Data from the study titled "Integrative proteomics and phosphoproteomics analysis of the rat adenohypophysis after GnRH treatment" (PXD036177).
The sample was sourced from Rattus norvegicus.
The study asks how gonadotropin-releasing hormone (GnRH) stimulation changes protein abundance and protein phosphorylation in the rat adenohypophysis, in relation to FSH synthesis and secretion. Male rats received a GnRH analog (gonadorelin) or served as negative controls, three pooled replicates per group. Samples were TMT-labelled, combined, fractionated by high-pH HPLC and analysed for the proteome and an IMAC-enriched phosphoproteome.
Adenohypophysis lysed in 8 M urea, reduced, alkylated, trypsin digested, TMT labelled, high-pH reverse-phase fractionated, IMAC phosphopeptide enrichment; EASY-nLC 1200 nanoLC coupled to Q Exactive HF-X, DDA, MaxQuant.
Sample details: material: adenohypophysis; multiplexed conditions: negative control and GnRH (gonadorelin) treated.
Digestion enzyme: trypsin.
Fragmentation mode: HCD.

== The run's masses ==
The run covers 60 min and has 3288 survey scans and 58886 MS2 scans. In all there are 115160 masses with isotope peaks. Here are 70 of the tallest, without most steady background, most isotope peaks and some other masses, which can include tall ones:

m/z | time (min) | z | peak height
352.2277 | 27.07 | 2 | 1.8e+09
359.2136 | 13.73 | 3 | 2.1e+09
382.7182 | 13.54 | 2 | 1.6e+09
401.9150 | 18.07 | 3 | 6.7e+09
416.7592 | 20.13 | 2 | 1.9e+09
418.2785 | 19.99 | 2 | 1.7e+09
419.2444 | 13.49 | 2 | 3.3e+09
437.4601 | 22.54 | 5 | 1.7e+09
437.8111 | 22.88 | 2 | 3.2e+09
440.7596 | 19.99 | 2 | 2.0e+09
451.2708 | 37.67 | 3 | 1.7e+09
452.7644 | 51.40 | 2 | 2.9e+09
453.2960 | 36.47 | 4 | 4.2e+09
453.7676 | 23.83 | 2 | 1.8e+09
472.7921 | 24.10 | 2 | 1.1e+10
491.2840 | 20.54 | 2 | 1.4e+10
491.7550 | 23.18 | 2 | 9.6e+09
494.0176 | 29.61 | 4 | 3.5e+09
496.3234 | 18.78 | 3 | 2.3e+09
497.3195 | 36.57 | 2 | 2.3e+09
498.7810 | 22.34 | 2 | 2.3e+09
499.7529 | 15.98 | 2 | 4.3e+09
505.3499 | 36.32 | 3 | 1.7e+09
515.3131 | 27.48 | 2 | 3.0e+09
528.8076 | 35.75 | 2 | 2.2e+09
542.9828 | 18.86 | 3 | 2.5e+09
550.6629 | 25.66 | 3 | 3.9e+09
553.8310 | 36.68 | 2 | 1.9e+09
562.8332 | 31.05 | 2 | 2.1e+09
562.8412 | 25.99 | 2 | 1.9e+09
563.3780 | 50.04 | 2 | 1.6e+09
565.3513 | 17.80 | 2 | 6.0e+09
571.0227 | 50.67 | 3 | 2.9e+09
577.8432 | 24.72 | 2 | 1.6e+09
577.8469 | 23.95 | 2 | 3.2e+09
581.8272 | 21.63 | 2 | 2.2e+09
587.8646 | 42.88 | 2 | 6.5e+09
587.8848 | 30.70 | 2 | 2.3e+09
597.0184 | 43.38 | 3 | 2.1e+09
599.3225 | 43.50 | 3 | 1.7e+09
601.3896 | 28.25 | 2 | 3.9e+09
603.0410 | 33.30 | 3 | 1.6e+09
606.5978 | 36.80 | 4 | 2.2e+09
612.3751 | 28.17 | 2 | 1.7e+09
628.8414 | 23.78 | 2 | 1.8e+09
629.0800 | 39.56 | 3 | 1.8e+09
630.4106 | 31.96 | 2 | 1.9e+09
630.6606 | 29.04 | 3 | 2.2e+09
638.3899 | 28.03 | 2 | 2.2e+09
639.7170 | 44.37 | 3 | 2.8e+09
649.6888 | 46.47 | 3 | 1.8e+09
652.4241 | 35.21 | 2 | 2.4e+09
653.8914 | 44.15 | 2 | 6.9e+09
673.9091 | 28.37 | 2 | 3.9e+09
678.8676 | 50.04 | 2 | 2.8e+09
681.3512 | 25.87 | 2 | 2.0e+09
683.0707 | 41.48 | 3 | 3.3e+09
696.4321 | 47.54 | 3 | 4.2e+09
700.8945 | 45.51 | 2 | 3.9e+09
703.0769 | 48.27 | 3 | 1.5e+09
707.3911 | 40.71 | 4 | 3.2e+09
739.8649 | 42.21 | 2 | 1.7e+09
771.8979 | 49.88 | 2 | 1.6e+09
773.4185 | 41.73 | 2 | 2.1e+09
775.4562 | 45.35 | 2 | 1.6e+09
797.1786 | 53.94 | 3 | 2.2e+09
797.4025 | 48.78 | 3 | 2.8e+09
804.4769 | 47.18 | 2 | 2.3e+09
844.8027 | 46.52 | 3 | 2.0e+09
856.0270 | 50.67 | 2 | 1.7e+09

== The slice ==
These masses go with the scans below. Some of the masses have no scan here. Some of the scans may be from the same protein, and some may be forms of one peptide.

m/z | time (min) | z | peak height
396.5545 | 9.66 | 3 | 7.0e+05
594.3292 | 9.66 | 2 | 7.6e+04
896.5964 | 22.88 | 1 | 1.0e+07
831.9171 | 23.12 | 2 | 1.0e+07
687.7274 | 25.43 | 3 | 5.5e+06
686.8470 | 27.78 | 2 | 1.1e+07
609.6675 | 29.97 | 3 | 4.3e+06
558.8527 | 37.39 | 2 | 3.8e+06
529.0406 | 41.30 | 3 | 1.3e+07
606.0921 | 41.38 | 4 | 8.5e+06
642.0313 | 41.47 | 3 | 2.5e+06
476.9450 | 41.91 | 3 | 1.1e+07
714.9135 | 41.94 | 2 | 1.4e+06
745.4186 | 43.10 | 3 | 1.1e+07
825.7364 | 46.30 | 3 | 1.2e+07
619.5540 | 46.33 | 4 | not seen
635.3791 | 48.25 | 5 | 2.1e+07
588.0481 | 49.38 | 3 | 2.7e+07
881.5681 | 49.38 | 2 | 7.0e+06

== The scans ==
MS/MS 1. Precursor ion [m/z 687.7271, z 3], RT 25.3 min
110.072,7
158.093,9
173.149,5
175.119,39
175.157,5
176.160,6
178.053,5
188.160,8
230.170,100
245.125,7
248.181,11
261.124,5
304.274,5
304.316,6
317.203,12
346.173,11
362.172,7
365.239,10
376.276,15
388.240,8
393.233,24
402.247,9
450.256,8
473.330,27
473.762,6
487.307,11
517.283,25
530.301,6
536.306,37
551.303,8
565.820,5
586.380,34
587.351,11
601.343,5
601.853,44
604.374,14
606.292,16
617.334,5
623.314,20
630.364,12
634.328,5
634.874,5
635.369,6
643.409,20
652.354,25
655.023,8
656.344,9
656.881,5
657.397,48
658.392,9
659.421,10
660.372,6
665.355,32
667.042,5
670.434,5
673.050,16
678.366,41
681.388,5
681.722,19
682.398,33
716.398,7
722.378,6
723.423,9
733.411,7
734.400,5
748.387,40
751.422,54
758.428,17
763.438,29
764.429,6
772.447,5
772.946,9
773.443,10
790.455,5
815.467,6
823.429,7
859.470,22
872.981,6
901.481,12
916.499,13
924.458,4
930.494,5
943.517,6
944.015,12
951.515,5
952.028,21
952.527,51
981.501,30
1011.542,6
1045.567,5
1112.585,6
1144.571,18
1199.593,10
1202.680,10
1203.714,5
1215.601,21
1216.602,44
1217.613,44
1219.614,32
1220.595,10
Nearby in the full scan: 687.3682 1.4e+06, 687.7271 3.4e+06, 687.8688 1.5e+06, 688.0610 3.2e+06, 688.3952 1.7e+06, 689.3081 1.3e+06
Ranking:
- [TMT6plex]-SAEIQTPK[TMT6plex]PDC[Carbamidomethyl]K[TMT6plex]: 99%
Fragment annotation: 376.276 -> y1 | 536.306 -> y2 | 748.387 -> y4 | 1202.680 -> y6 | 601.853 -> y6 2+ | 716.398 -> y8 2+ | 772.946 -> y9 2+ | 872.981 -> y11 2+ | 317.203 -> b1 | 388.240 -> b2 | 517.283 -> b3 | 630.364 -> b4 | 758.428 -> b5 | 859.470 -> b6 | 657.397 -> b8 2+ | 763.438 -> b10 2+ | 764.429 -> y9-NH3 2+ | 681.722 -> parent-H2O 3+ | 230.170 -> whole tag | 773.443 -> y9 2+ 13C
Probable second peptide in the scan: [TMT6plex]-YGTTVPYTSR/2 at m/z 687.37, with 175.119 -> y1 | 450.256 -> b2 | 551.303 -> b3 | 623.314 -> y5 | 652.354 -> b4 | 722.378 -> y6 | 751.422 -> b5 | 823.429 -> y7 | 981.501 -> y9 | 1011.542 -> b7 | 1112.585 -> b8

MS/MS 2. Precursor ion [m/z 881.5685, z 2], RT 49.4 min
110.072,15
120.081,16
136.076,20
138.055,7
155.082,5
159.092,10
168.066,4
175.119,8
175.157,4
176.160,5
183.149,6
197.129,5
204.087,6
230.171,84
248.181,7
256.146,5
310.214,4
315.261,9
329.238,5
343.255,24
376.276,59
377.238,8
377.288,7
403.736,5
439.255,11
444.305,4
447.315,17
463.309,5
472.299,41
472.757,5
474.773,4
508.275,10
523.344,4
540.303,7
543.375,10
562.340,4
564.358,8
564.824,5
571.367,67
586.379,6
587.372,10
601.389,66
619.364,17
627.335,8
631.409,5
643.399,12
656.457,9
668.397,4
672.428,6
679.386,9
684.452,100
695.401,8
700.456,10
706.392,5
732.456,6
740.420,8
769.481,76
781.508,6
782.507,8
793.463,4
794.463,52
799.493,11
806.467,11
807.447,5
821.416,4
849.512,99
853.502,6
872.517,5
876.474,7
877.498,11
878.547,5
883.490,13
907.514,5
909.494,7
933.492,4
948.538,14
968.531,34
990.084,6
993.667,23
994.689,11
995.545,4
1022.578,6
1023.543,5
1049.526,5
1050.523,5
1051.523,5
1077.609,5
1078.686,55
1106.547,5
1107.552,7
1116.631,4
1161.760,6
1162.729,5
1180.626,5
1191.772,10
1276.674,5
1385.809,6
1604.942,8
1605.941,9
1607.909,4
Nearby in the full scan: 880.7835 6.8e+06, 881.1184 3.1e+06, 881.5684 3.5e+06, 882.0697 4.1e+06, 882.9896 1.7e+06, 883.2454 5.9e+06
Ranking:
- [TMT6plex]-LEVLPVLPAPQK[TMT6plex]: 99%
Fragment annotation: 376.276 -> y1 | 601.389 -> y3 | 672.428 -> y4 | 769.481 -> y5 | 1078.686 -> y8 | 1191.772 -> y9 | 343.255 -> b1 | 472.299 -> b2 | 571.367 -> b3 | 684.452 -> b4 | 781.508 -> b5 | 993.667 -> b7 | 1161.760 -> b9 | 315.261 -> a1 | 444.305 -> a2 | 543.375 -> a3 | 656.457 -> a4 | 310.214 -> internal VLP | 439.255 -> internal EVLP | 230.171 -> whole tag
Probable second peptide in the scan: [TMT6plex]-FYSLLDPSYAK[TMT6plex]/2 at m/z 881.50, with 447.315 -> y2 | 540.303 -> b2 | 627.335 -> b3 | 740.420 -> b4 | 794.463 -> y5 | 853.502 -> b5 | 909.494 -> y6 | 968.531 -> b6 | 1022.578 -> y7

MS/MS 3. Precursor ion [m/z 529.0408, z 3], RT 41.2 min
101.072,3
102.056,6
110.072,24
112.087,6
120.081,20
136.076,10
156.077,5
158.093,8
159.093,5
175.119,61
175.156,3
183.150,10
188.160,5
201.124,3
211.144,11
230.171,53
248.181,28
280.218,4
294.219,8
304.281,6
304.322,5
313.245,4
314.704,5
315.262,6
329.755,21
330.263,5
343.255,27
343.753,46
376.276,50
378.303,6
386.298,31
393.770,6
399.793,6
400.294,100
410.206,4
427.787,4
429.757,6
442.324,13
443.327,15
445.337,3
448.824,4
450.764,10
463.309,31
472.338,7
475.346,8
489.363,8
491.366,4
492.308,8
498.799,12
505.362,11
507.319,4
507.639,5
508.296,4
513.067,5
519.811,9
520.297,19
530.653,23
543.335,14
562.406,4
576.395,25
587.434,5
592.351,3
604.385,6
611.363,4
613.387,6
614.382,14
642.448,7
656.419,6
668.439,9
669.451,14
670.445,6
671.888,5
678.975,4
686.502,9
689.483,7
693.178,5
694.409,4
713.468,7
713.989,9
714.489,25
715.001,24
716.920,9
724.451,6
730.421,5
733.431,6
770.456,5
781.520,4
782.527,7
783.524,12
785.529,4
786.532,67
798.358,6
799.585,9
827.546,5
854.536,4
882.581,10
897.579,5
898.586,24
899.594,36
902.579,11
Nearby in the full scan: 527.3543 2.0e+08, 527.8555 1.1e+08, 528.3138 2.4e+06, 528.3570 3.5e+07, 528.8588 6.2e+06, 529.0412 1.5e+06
Ranking:
- [TMT6plex]-K[TMT6plex]VIPIISK[TMT6plex]: 99%
Fragment annotation: 376.276 -> y1 | 463.309 -> y2 | 576.395 -> y3 | 689.483 -> y4 | 786.532 -> y5 | 393.770 -> y5 2+ | 587.434 -> b1 | 294.219 -> b1 2+ | 686.502 -> b2 | 343.753 -> b2 2+ | 799.585 -> b3 | 400.294 -> b3 2+ | 448.824 -> b4 2+ | 505.362 -> b5 2+ | 882.581 -> y6-NH3 | 230.171 -> whole tag

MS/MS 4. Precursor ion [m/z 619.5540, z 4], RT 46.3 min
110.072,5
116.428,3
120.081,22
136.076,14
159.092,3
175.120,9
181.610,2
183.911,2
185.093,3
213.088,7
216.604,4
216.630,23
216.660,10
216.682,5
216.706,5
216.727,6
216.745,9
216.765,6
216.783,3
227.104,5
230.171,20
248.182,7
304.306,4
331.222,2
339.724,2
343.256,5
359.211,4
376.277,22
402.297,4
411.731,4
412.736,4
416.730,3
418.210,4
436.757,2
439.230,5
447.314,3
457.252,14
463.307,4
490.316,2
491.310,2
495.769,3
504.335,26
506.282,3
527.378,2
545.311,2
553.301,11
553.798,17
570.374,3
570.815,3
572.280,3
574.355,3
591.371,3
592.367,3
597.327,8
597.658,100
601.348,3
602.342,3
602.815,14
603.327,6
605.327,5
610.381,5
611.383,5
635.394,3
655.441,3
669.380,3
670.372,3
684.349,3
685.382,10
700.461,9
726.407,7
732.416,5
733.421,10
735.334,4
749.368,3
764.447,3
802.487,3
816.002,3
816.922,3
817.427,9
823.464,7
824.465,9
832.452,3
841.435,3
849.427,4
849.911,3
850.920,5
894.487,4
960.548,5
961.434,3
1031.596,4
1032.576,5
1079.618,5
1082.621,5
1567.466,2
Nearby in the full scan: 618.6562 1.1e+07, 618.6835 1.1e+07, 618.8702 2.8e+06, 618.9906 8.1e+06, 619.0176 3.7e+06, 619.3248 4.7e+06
Ranking:
- [TMT6plex]-IM[Oxidation]YSHLVDYFPEYDGPQR: 99%
Fragment annotation: 175.120 -> y1 | 457.252 -> y4 | 572.280 -> y5 | 735.334 -> y6 | 961.434 -> y8 | 343.256 -> b1 | 439.230 -> b5 2+ | 495.769 -> b6 2+ | 545.311 -> b7 2+ | 602.815 -> b8 2+ | 684.349 -> b9 2+ | 110.072 -> immonium H | 120.081 -> immonium F | 136.076 -> immonium Y | 230.171 -> whole tag

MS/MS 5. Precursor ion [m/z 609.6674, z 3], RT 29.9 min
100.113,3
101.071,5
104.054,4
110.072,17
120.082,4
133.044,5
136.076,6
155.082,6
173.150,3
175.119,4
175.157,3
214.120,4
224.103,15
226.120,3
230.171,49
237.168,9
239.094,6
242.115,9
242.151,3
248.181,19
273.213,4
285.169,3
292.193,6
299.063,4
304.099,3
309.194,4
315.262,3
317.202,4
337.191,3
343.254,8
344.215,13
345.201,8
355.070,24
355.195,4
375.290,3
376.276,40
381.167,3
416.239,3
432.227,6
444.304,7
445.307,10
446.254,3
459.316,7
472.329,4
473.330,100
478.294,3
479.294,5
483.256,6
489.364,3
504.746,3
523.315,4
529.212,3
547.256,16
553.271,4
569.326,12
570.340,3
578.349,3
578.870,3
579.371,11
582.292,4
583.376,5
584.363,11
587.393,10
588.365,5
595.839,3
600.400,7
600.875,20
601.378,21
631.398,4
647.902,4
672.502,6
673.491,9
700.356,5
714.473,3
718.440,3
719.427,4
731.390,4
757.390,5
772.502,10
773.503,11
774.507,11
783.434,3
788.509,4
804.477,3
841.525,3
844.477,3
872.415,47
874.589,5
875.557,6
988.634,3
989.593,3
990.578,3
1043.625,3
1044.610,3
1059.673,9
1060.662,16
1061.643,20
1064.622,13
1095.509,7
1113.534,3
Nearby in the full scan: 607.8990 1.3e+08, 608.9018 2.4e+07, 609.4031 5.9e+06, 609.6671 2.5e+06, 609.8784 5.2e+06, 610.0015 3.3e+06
Ranking:
- [TMT6plex]-NPQMGDPGSLQPK[TMT6plex]: 99%
Fragment annotation: 376.276 -> y1 | 473.330 -> y2 | 237.168 -> y2 2+ | 714.473 -> y4 | 478.294 -> y7 2+ | 344.215 -> b1 | 569.326 -> b3 | 757.390 -> b5 | 872.415 -> b6 | 583.376 -> y3-H2O | 584.363 -> y3-NH3 | 1095.509 -> b9-H2O | 224.103 -> internal PGS-H2O | 242.115 -> internal PGS | 304.099 -> internal MGD | 483.256 -> internal PGSLQ | 529.212 -> internal PQMGD | 101.071 -> immonium Q | 104.054 -> immonium M | 230.171 -> whole tag

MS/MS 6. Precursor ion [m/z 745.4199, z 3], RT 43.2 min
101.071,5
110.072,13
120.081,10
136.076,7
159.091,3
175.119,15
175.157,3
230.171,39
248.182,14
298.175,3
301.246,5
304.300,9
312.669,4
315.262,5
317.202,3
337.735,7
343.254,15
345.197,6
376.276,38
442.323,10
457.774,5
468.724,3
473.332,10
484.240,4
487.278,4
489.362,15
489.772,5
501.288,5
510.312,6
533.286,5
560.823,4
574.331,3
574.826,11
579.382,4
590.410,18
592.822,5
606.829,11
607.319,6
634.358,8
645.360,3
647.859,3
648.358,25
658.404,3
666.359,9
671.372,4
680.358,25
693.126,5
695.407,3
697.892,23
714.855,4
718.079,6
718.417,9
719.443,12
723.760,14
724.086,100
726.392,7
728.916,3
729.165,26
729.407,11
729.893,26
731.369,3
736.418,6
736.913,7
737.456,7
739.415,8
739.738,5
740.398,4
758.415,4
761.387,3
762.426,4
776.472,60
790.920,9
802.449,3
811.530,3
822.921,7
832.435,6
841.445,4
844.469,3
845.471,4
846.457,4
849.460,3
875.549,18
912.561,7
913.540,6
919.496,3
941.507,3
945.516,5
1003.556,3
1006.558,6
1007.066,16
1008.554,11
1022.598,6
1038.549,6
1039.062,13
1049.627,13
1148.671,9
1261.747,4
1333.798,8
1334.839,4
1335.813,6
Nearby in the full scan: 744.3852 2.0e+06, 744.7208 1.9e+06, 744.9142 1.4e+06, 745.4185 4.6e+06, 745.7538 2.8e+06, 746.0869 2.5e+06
Ranking:
- [TMT6plex]-DK[TMT6plex]M[Oxidation]ESFFVGETLK[TMT6plex]: 99%
Fragment annotation: 376.276 -> y1 | 489.362 -> y2 | 590.410 -> y3 | 719.443 -> y4 | 776.472 -> y5 | 875.549 -> y6 | 1022.598 -> y7 | 945.516 -> y12 2+ | 345.197 -> b1 | 489.772 -> b4 2+ | 533.286 -> b5 2+ | 606.829 -> b6 2+ | 680.358 -> b7 2+ | 729.893 -> b8 2+ | 822.921 -> b10 2+ | 317.202 -> a1 | 724.086 -> parent-CH4SO 3+ | 739.415 -> parent-H2O 3+ | 739.738 -> parent-NH3 3+ | 120.081 -> immonium F | 230.171 -> whole tag

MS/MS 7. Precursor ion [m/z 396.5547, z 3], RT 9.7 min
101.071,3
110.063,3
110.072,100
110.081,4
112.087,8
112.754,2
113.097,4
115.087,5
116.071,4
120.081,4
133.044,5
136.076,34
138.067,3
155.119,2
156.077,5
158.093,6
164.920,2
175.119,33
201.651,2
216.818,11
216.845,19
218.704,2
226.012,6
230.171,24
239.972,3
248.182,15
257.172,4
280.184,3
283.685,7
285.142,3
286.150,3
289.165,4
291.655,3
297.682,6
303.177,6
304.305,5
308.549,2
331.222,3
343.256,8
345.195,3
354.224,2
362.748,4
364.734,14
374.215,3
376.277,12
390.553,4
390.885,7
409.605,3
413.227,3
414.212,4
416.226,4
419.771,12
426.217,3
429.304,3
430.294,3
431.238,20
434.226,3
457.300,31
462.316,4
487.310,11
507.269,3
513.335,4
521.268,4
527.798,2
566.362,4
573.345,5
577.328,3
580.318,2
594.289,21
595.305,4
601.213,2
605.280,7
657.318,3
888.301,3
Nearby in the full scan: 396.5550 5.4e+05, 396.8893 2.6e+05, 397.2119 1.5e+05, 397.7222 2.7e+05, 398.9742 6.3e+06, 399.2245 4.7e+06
Ranking:
- [TMT6plex]-INHYQQR: 85%
Fragment annotation: 175.119 -> y1 | 303.177 -> y2 | 431.238 -> y3 | 594.289 -> y4 | 343.256 -> b1 | 457.300 -> b2 | 297.682 -> b3 2+ | 507.269 -> b6 2+ | 158.093 -> y1-NH3 | 286.150 -> y2-NH3 | 413.227 -> y3-H2O | 414.212 -> y3-NH3 | 577.328 -> b3-NH3 | 289.165 -> b3-NH3 2+ | 429.304 -> a2 | 566.362 -> a3 | 390.553 -> parent-H2O 3+ | 390.885 -> parent-NH3 3+ | 101.071 -> immonium Q | 110.072 -> immonium H | 112.087 -> immonium R-NH3 | 136.076 -> immonium Y | 230.171 -> whole tag

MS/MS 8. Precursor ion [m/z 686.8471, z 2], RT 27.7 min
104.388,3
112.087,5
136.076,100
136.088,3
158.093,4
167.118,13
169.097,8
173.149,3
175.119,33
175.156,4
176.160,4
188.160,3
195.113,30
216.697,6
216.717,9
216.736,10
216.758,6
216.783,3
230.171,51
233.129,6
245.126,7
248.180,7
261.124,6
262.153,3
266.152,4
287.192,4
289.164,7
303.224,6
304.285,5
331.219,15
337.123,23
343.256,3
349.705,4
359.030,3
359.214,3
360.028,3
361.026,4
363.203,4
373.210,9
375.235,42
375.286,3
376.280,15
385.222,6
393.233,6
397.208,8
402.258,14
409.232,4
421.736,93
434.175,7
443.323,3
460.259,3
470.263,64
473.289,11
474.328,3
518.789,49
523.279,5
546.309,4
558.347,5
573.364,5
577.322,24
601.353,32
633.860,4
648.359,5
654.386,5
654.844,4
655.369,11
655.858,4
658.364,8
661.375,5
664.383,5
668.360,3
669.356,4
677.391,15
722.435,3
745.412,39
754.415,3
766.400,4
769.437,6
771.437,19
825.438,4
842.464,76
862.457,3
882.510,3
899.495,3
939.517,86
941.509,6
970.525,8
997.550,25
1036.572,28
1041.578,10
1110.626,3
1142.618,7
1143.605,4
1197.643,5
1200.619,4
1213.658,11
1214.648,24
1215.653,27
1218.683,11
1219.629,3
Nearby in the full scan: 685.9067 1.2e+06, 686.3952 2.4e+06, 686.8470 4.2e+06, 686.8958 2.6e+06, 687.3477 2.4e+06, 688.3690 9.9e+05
Ranking:
- [Acetyl]-MYPPPPAPAPHR: 99%
Fragment annotation: 175.119 -> y1 | 409.232 -> y3 | 577.322 -> y5 | 648.359 -> y6 | 745.412 -> y7 | 373.210 -> y7 2+ | 842.464 -> y8 | 421.736 -> y8 2+ | 939.517 -> y9 | 470.263 -> y9 2+ | 1036.572 -> y10 | 518.789 -> y10 2+ | 337.123 -> b2 | 434.175 -> b3 | 158.093 -> y1-NH3 | 825.438 -> y8-NH3 | 167.118 -> internal PP-CO | 169.097 -> internal PA | 195.113 -> internal PP | 233.129 -> internal YP-CO | 261.124 -> internal YP | 266.152 -> internal PPA | 363.203 -> internal PPPA | 460.259 -> internal PPPPA | 112.087 -> immonium R-NH3 | 136.076 -> immonium Y

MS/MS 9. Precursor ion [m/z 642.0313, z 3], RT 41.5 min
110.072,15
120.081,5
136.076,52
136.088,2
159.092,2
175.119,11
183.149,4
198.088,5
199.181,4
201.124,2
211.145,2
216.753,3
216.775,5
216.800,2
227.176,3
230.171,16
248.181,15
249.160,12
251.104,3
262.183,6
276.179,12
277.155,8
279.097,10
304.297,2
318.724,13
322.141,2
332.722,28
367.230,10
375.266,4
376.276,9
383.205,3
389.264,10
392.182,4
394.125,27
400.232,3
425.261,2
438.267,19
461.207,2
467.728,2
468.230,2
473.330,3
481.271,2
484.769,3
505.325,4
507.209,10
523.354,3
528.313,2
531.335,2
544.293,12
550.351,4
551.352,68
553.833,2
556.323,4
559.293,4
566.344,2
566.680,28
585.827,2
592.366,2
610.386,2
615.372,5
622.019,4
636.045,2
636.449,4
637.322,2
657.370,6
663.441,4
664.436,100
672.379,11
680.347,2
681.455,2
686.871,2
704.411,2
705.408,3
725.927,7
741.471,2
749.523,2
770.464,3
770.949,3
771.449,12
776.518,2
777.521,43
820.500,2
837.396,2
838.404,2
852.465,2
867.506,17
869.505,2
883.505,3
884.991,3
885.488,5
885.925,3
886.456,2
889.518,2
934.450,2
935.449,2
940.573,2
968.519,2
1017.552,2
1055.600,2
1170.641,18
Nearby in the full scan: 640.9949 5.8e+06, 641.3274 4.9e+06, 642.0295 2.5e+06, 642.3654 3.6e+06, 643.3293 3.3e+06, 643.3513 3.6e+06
Ranking:
- [TMT6plex]-AEELVNTAPLTGVPQR: 90%
Fragment annotation: 175.119 -> y1 | 400.232 -> y3 | 556.323 -> y5 | 657.370 -> y6 | 867.506 -> y8 | 559.293 -> b3 | 672.379 -> b4 | 771.449 -> b5 | 885.488 -> b6 | 383.205 -> y3-NH3 | 968.519 -> b7-H2O | 230.171 -> whole tag

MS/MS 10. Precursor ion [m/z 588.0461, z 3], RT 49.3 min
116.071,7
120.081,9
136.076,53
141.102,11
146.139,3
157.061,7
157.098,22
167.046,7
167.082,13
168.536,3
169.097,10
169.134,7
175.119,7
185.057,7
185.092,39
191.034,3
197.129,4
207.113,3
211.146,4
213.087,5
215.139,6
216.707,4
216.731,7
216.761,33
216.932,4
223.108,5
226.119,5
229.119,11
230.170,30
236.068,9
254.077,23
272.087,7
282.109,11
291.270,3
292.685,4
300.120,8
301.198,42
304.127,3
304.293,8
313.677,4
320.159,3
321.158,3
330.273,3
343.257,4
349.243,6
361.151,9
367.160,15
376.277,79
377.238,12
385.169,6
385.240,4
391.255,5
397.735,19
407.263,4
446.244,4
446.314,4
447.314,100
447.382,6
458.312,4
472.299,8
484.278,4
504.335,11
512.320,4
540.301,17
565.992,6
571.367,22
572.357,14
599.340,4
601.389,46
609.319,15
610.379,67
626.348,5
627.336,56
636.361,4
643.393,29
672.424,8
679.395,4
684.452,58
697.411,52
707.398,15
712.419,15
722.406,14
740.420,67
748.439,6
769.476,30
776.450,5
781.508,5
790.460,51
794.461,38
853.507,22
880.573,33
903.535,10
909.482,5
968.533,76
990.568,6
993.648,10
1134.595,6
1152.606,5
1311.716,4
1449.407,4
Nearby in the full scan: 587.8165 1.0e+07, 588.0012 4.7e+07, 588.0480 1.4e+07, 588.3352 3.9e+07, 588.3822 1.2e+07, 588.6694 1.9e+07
Same neutral mass as scan 2, in a different charge state and at about the same time. The peaks in common include scan 2's b3, b4, b5, b7, y1, y3, y4 and y5.
Ranking:
- [TMT6plex]-LEVLPVLPAPQK[TMT6plex]: 99%
Fragment annotation: 376.277 -> y1 | 504.335 -> y2 | 601.389 -> y3 | 301.198 -> y3 2+ | 672.424 -> y4 | 769.476 -> y5 | 385.240 -> y5 2+ | 343.257 -> b1 | 472.299 -> b2 | 571.367 -> b3 | 684.452 -> b4 | 781.508 -> b5 | 880.573 -> b6 | 993.648 -> b7 | 292.685 -> y3-NH3 2+ | 230.170 -> whole tag
Probable second peptide in the scan: [TMT6plex]-FYSLLDPSYAK[TMT6plex]/3 at m/z 588.00, with 447.314 -> y2 | 540.301 -> b2 | 610.379 -> y3 | 627.336 -> b3 | 697.411 -> y4 | 740.420 -> b4 | 794.461 -> y5 | 853.507 -> b5 | 968.533 -> b6

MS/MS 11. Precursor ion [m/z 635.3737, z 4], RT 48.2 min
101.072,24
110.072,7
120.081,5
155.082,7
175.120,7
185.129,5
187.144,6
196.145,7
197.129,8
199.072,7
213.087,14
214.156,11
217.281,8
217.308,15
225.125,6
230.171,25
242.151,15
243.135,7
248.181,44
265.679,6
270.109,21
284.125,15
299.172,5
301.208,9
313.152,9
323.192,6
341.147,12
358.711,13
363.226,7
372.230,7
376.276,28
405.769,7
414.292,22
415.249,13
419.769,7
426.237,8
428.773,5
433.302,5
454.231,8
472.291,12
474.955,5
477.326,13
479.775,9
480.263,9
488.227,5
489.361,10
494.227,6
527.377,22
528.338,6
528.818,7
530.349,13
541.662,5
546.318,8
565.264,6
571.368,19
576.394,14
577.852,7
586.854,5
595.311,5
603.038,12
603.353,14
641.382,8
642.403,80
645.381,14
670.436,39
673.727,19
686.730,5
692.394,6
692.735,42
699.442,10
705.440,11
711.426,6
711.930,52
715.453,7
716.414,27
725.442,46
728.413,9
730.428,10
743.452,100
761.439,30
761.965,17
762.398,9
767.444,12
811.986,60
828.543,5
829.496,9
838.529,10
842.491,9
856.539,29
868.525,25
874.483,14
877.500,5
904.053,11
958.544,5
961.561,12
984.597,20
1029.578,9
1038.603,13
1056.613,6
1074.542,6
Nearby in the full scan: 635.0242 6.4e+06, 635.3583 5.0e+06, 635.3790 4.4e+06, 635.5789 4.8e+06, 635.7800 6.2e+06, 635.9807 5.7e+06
Ranking: none found

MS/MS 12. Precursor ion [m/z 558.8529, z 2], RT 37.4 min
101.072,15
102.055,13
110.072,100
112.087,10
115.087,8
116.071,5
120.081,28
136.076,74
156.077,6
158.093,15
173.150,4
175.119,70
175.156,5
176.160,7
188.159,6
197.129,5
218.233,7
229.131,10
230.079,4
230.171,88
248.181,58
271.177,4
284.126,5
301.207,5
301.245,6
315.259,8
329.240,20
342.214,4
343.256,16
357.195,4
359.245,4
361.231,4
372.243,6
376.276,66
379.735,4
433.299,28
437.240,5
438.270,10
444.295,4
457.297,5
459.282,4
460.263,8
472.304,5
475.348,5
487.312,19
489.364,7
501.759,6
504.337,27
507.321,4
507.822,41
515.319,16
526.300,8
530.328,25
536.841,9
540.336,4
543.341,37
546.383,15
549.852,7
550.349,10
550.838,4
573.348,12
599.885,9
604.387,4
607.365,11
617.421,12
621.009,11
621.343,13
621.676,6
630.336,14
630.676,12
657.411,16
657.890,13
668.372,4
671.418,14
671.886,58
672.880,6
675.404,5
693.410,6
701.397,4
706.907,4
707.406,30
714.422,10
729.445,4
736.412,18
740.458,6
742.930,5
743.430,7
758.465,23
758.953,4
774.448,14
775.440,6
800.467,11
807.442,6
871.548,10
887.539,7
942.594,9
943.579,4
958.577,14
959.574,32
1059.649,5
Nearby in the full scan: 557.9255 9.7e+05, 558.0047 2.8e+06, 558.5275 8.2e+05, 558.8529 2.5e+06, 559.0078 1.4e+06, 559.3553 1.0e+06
Ranking:
- [TMT6plex]-LNSLTLAR: 90%
Fragment annotation: 175.119 -> y1 | 359.245 -> y3 | 774.448 -> y7 | 343.256 -> b1 | 457.297 -> b2 | 657.411 -> b4 | 758.465 -> b5 | 871.548 -> b6 | 942.594 -> b7 | 158.093 -> y1-NH3 | 229.131 -> y2-NH3 | 342.214 -> y3-NH3 | 740.458 -> b5-H2O | 315.259 -> a1 | 549.852 -> parent-H2O 2+ | 112.087 -> immonium R-NH3 | 230.171 -> whole tag

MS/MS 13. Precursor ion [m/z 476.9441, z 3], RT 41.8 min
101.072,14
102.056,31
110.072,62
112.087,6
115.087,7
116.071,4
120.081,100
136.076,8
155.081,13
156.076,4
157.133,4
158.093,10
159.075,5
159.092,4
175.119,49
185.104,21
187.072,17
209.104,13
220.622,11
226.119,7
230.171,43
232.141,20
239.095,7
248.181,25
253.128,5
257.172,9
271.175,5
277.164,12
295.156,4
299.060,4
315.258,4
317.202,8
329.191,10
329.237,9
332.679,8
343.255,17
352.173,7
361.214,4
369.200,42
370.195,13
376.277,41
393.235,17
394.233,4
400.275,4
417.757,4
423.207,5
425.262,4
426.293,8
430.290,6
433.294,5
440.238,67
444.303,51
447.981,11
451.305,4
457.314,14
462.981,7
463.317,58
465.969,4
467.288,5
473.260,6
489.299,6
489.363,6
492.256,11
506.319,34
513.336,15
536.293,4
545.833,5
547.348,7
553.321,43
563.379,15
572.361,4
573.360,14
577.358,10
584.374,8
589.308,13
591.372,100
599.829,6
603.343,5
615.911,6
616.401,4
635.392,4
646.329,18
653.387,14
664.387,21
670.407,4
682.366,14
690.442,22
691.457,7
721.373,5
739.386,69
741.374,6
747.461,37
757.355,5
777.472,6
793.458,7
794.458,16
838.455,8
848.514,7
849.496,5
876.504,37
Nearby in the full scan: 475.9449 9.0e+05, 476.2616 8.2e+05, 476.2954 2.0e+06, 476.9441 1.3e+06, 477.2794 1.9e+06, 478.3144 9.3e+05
Ranking:
- [TMT6plex]-LTFVGELAHGR: 99%
Fragment annotation: 175.119 -> y1 | 232.141 -> y2 | 369.200 -> y3 | 185.104 -> y3 2+ | 440.238 -> y4 | 220.622 -> y4 2+ | 553.321 -> y5 | 277.164 -> y5 2+ | 682.366 -> y6 | 739.386 -> y7 | 370.195 -> y7 2+ | 838.455 -> y8 | 343.255 -> b1 | 444.303 -> b2 | 591.372 -> b3 | 690.442 -> b4 | 747.461 -> b5 | 876.504 -> b6 | 158.093 -> y1-NH3 | 352.173 -> y3-NH3 | 423.207 -> y4-NH3 | 536.293 -> y5-NH3 | 332.679 -> y6-H2O 2+ | 721.373 -> y7-H2O | 426.293 -> b2-H2O | 573.360 -> b3-H2O | 315.258 -> a1 | 563.379 -> a3 | 848.514 -> a6 | 159.075 -> internal GE-CO | 187.072 -> internal GE | 209.104 -> internal AH | 102.056 -> immonium E | 110.072 -> immonium H | 112.087 -> immonium R-NH3 | 120.081 -> immonium F | 230.171 -> whole tag
Probable second peptide in the scan: [TMT6plex]-YIFQGPYGPR/3 at m/z 476.26, with 329.191 -> y3 | 492.256 -> y4 | 506.319 -> b2 | 589.308 -> y5 | 646.329 -> y6 | 653.387 -> b3

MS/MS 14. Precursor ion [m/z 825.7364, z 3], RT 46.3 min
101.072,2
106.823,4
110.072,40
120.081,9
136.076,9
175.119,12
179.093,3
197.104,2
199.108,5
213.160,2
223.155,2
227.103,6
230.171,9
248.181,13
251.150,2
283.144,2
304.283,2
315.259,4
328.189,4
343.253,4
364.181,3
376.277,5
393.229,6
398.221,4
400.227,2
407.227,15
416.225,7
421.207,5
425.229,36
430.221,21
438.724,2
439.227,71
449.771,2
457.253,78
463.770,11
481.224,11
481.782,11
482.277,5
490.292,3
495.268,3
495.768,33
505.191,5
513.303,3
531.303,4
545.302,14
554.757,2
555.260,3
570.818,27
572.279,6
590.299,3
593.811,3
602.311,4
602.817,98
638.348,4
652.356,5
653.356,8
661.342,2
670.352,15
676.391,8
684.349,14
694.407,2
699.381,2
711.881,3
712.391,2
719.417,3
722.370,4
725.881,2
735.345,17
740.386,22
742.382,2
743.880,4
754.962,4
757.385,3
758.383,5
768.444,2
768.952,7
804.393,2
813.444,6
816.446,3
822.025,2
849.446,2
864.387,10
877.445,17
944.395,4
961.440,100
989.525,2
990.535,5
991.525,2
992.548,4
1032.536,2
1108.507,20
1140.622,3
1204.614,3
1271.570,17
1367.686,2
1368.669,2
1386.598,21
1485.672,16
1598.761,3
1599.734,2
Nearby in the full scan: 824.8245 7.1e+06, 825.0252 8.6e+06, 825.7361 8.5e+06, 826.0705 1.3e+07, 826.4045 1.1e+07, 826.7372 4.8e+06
Same neutral mass as scan 4, at another charge and at about the same time. Recurring here: that scan's b7 2+, b8 2+, b9 2+, y1, y4, y5, y6 and y8.
Ranking:
- [TMT6plex]-IM[Oxidation]YSHLVDYFPEYDGPQR: 99%
Fragment annotation: 175.119 -> y1 | 400.227 -> y3 | 457.253 -> y4 | 572.279 -> y5 | 735.345 -> y6 | 864.387 -> y7 | 961.440 -> y8 | 481.224 -> y8 2+ | 1108.507 -> y9 | 554.757 -> y9 2+ | 1271.570 -> y10 | 1386.598 -> y11 | 1485.672 -> y12 | 1598.761 -> y13 | 343.253 -> b1 | 490.292 -> b2 | 653.356 -> b3 | 740.386 -> b4 | 877.445 -> b5 | 439.227 -> b5 2+ | 990.535 -> b6 | 495.768 -> b6 2+ | 545.302 -> b7 2+ | 602.817 -> b8 2+ | 1367.686 -> b9 | 684.349 -> b9 2+ | 676.391 -> b4-CH4SO | 722.370 -> b4-H2O | 813.444 -> b5-CH4SO | 430.221 -> b5-H2O 2+ | 1140.622 -> b8-CH4SO | 593.811 -> b8-H2O 2+ | 315.259 -> a1 | 712.391 -> a4 | 849.446 -> a5 | 199.108 -> internal PE-CO | 213.160 -> internal LV | 223.155 -> internal HL-CO | 227.103 -> internal PE | 251.150 -> internal HL | 328.189 -> internal LVD | 505.191 -> internal PEYD | 101.072 -> immonium Q | 110.072 -> immonium H | 120.081 -> immonium F | 136.076 -> immonium Y | 230.171 -> whole tag

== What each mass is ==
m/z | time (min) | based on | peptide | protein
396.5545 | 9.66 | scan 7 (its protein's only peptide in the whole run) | [TMT6plex]-INHYQQR | Daam1 (rests on one peptide)
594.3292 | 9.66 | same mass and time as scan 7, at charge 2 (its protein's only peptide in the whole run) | [TMT6plex]-INHYQQR | Daam1 (rests on one peptide)
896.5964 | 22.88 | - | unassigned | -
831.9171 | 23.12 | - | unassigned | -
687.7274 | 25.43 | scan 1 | [TMT6plex]-SAEIQTPK[TMT6plex]PDC[Carbamidomethyl]K[TMT6plex] | Gorab
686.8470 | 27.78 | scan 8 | [Acetyl]-MYPPPPAPAPHR | Man1b1
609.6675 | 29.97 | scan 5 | [TMT6plex]-NPQMGDPGSLQPK[TMT6plex] | Fnbp1l
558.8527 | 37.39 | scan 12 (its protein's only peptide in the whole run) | [TMT6plex]-LNSLTLAR | Shoc2 (rests on one peptide)
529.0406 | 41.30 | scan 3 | [TMT6plex]-K[TMT6plex]VIPIISK[TMT6plex] | Fnbp1l
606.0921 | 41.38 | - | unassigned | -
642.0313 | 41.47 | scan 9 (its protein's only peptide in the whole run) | [TMT6plex]-AEELVNTAPLTGVPQR | Tmem132a (rests on one peptide)
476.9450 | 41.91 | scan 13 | [TMT6plex]-LTFVGELAHGR | Man1b1
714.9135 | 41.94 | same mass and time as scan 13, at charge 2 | [TMT6plex]-LTFVGELAHGR | Man1b1
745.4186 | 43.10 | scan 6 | [TMT6plex]-DK[TMT6plex]M[Oxidation]ESFFVGETLK[TMT6plex] | Man1b1
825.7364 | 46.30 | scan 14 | [TMT6plex]-IM[Oxidation]YSHLVDYFPEYDGPQR | Gnaq
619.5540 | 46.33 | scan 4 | [TMT6plex]-IM[Oxidation]YSHLVDYFPEYDGPQR | Gnaq
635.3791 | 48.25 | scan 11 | unassigned | -
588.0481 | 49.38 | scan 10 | [TMT6plex]-LEVLPVLPAPQK[TMT6plex] | Man1b1
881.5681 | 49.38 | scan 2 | [TMT6plex]-LEVLPVLPAPQK[TMT6plex] | Man1b1

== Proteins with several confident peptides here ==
- Scans 2, 6, 8, 10 and 13: 4 peptides of Endoplasmic reticulum mannosyl-oligosaccharide 1,2-alpha-mannosidase (Man1b1, B2GUY0). These scans cover residues 1-12, 88-99, 465-475 and 612-624 of its 657 residues.
- Scans 3 and 5: 2 peptides of Formin-binding protein 1-like (Fnbp1l, Q2HWF0). These scans cover residues 239-246 and 438-450 of its 605 residues.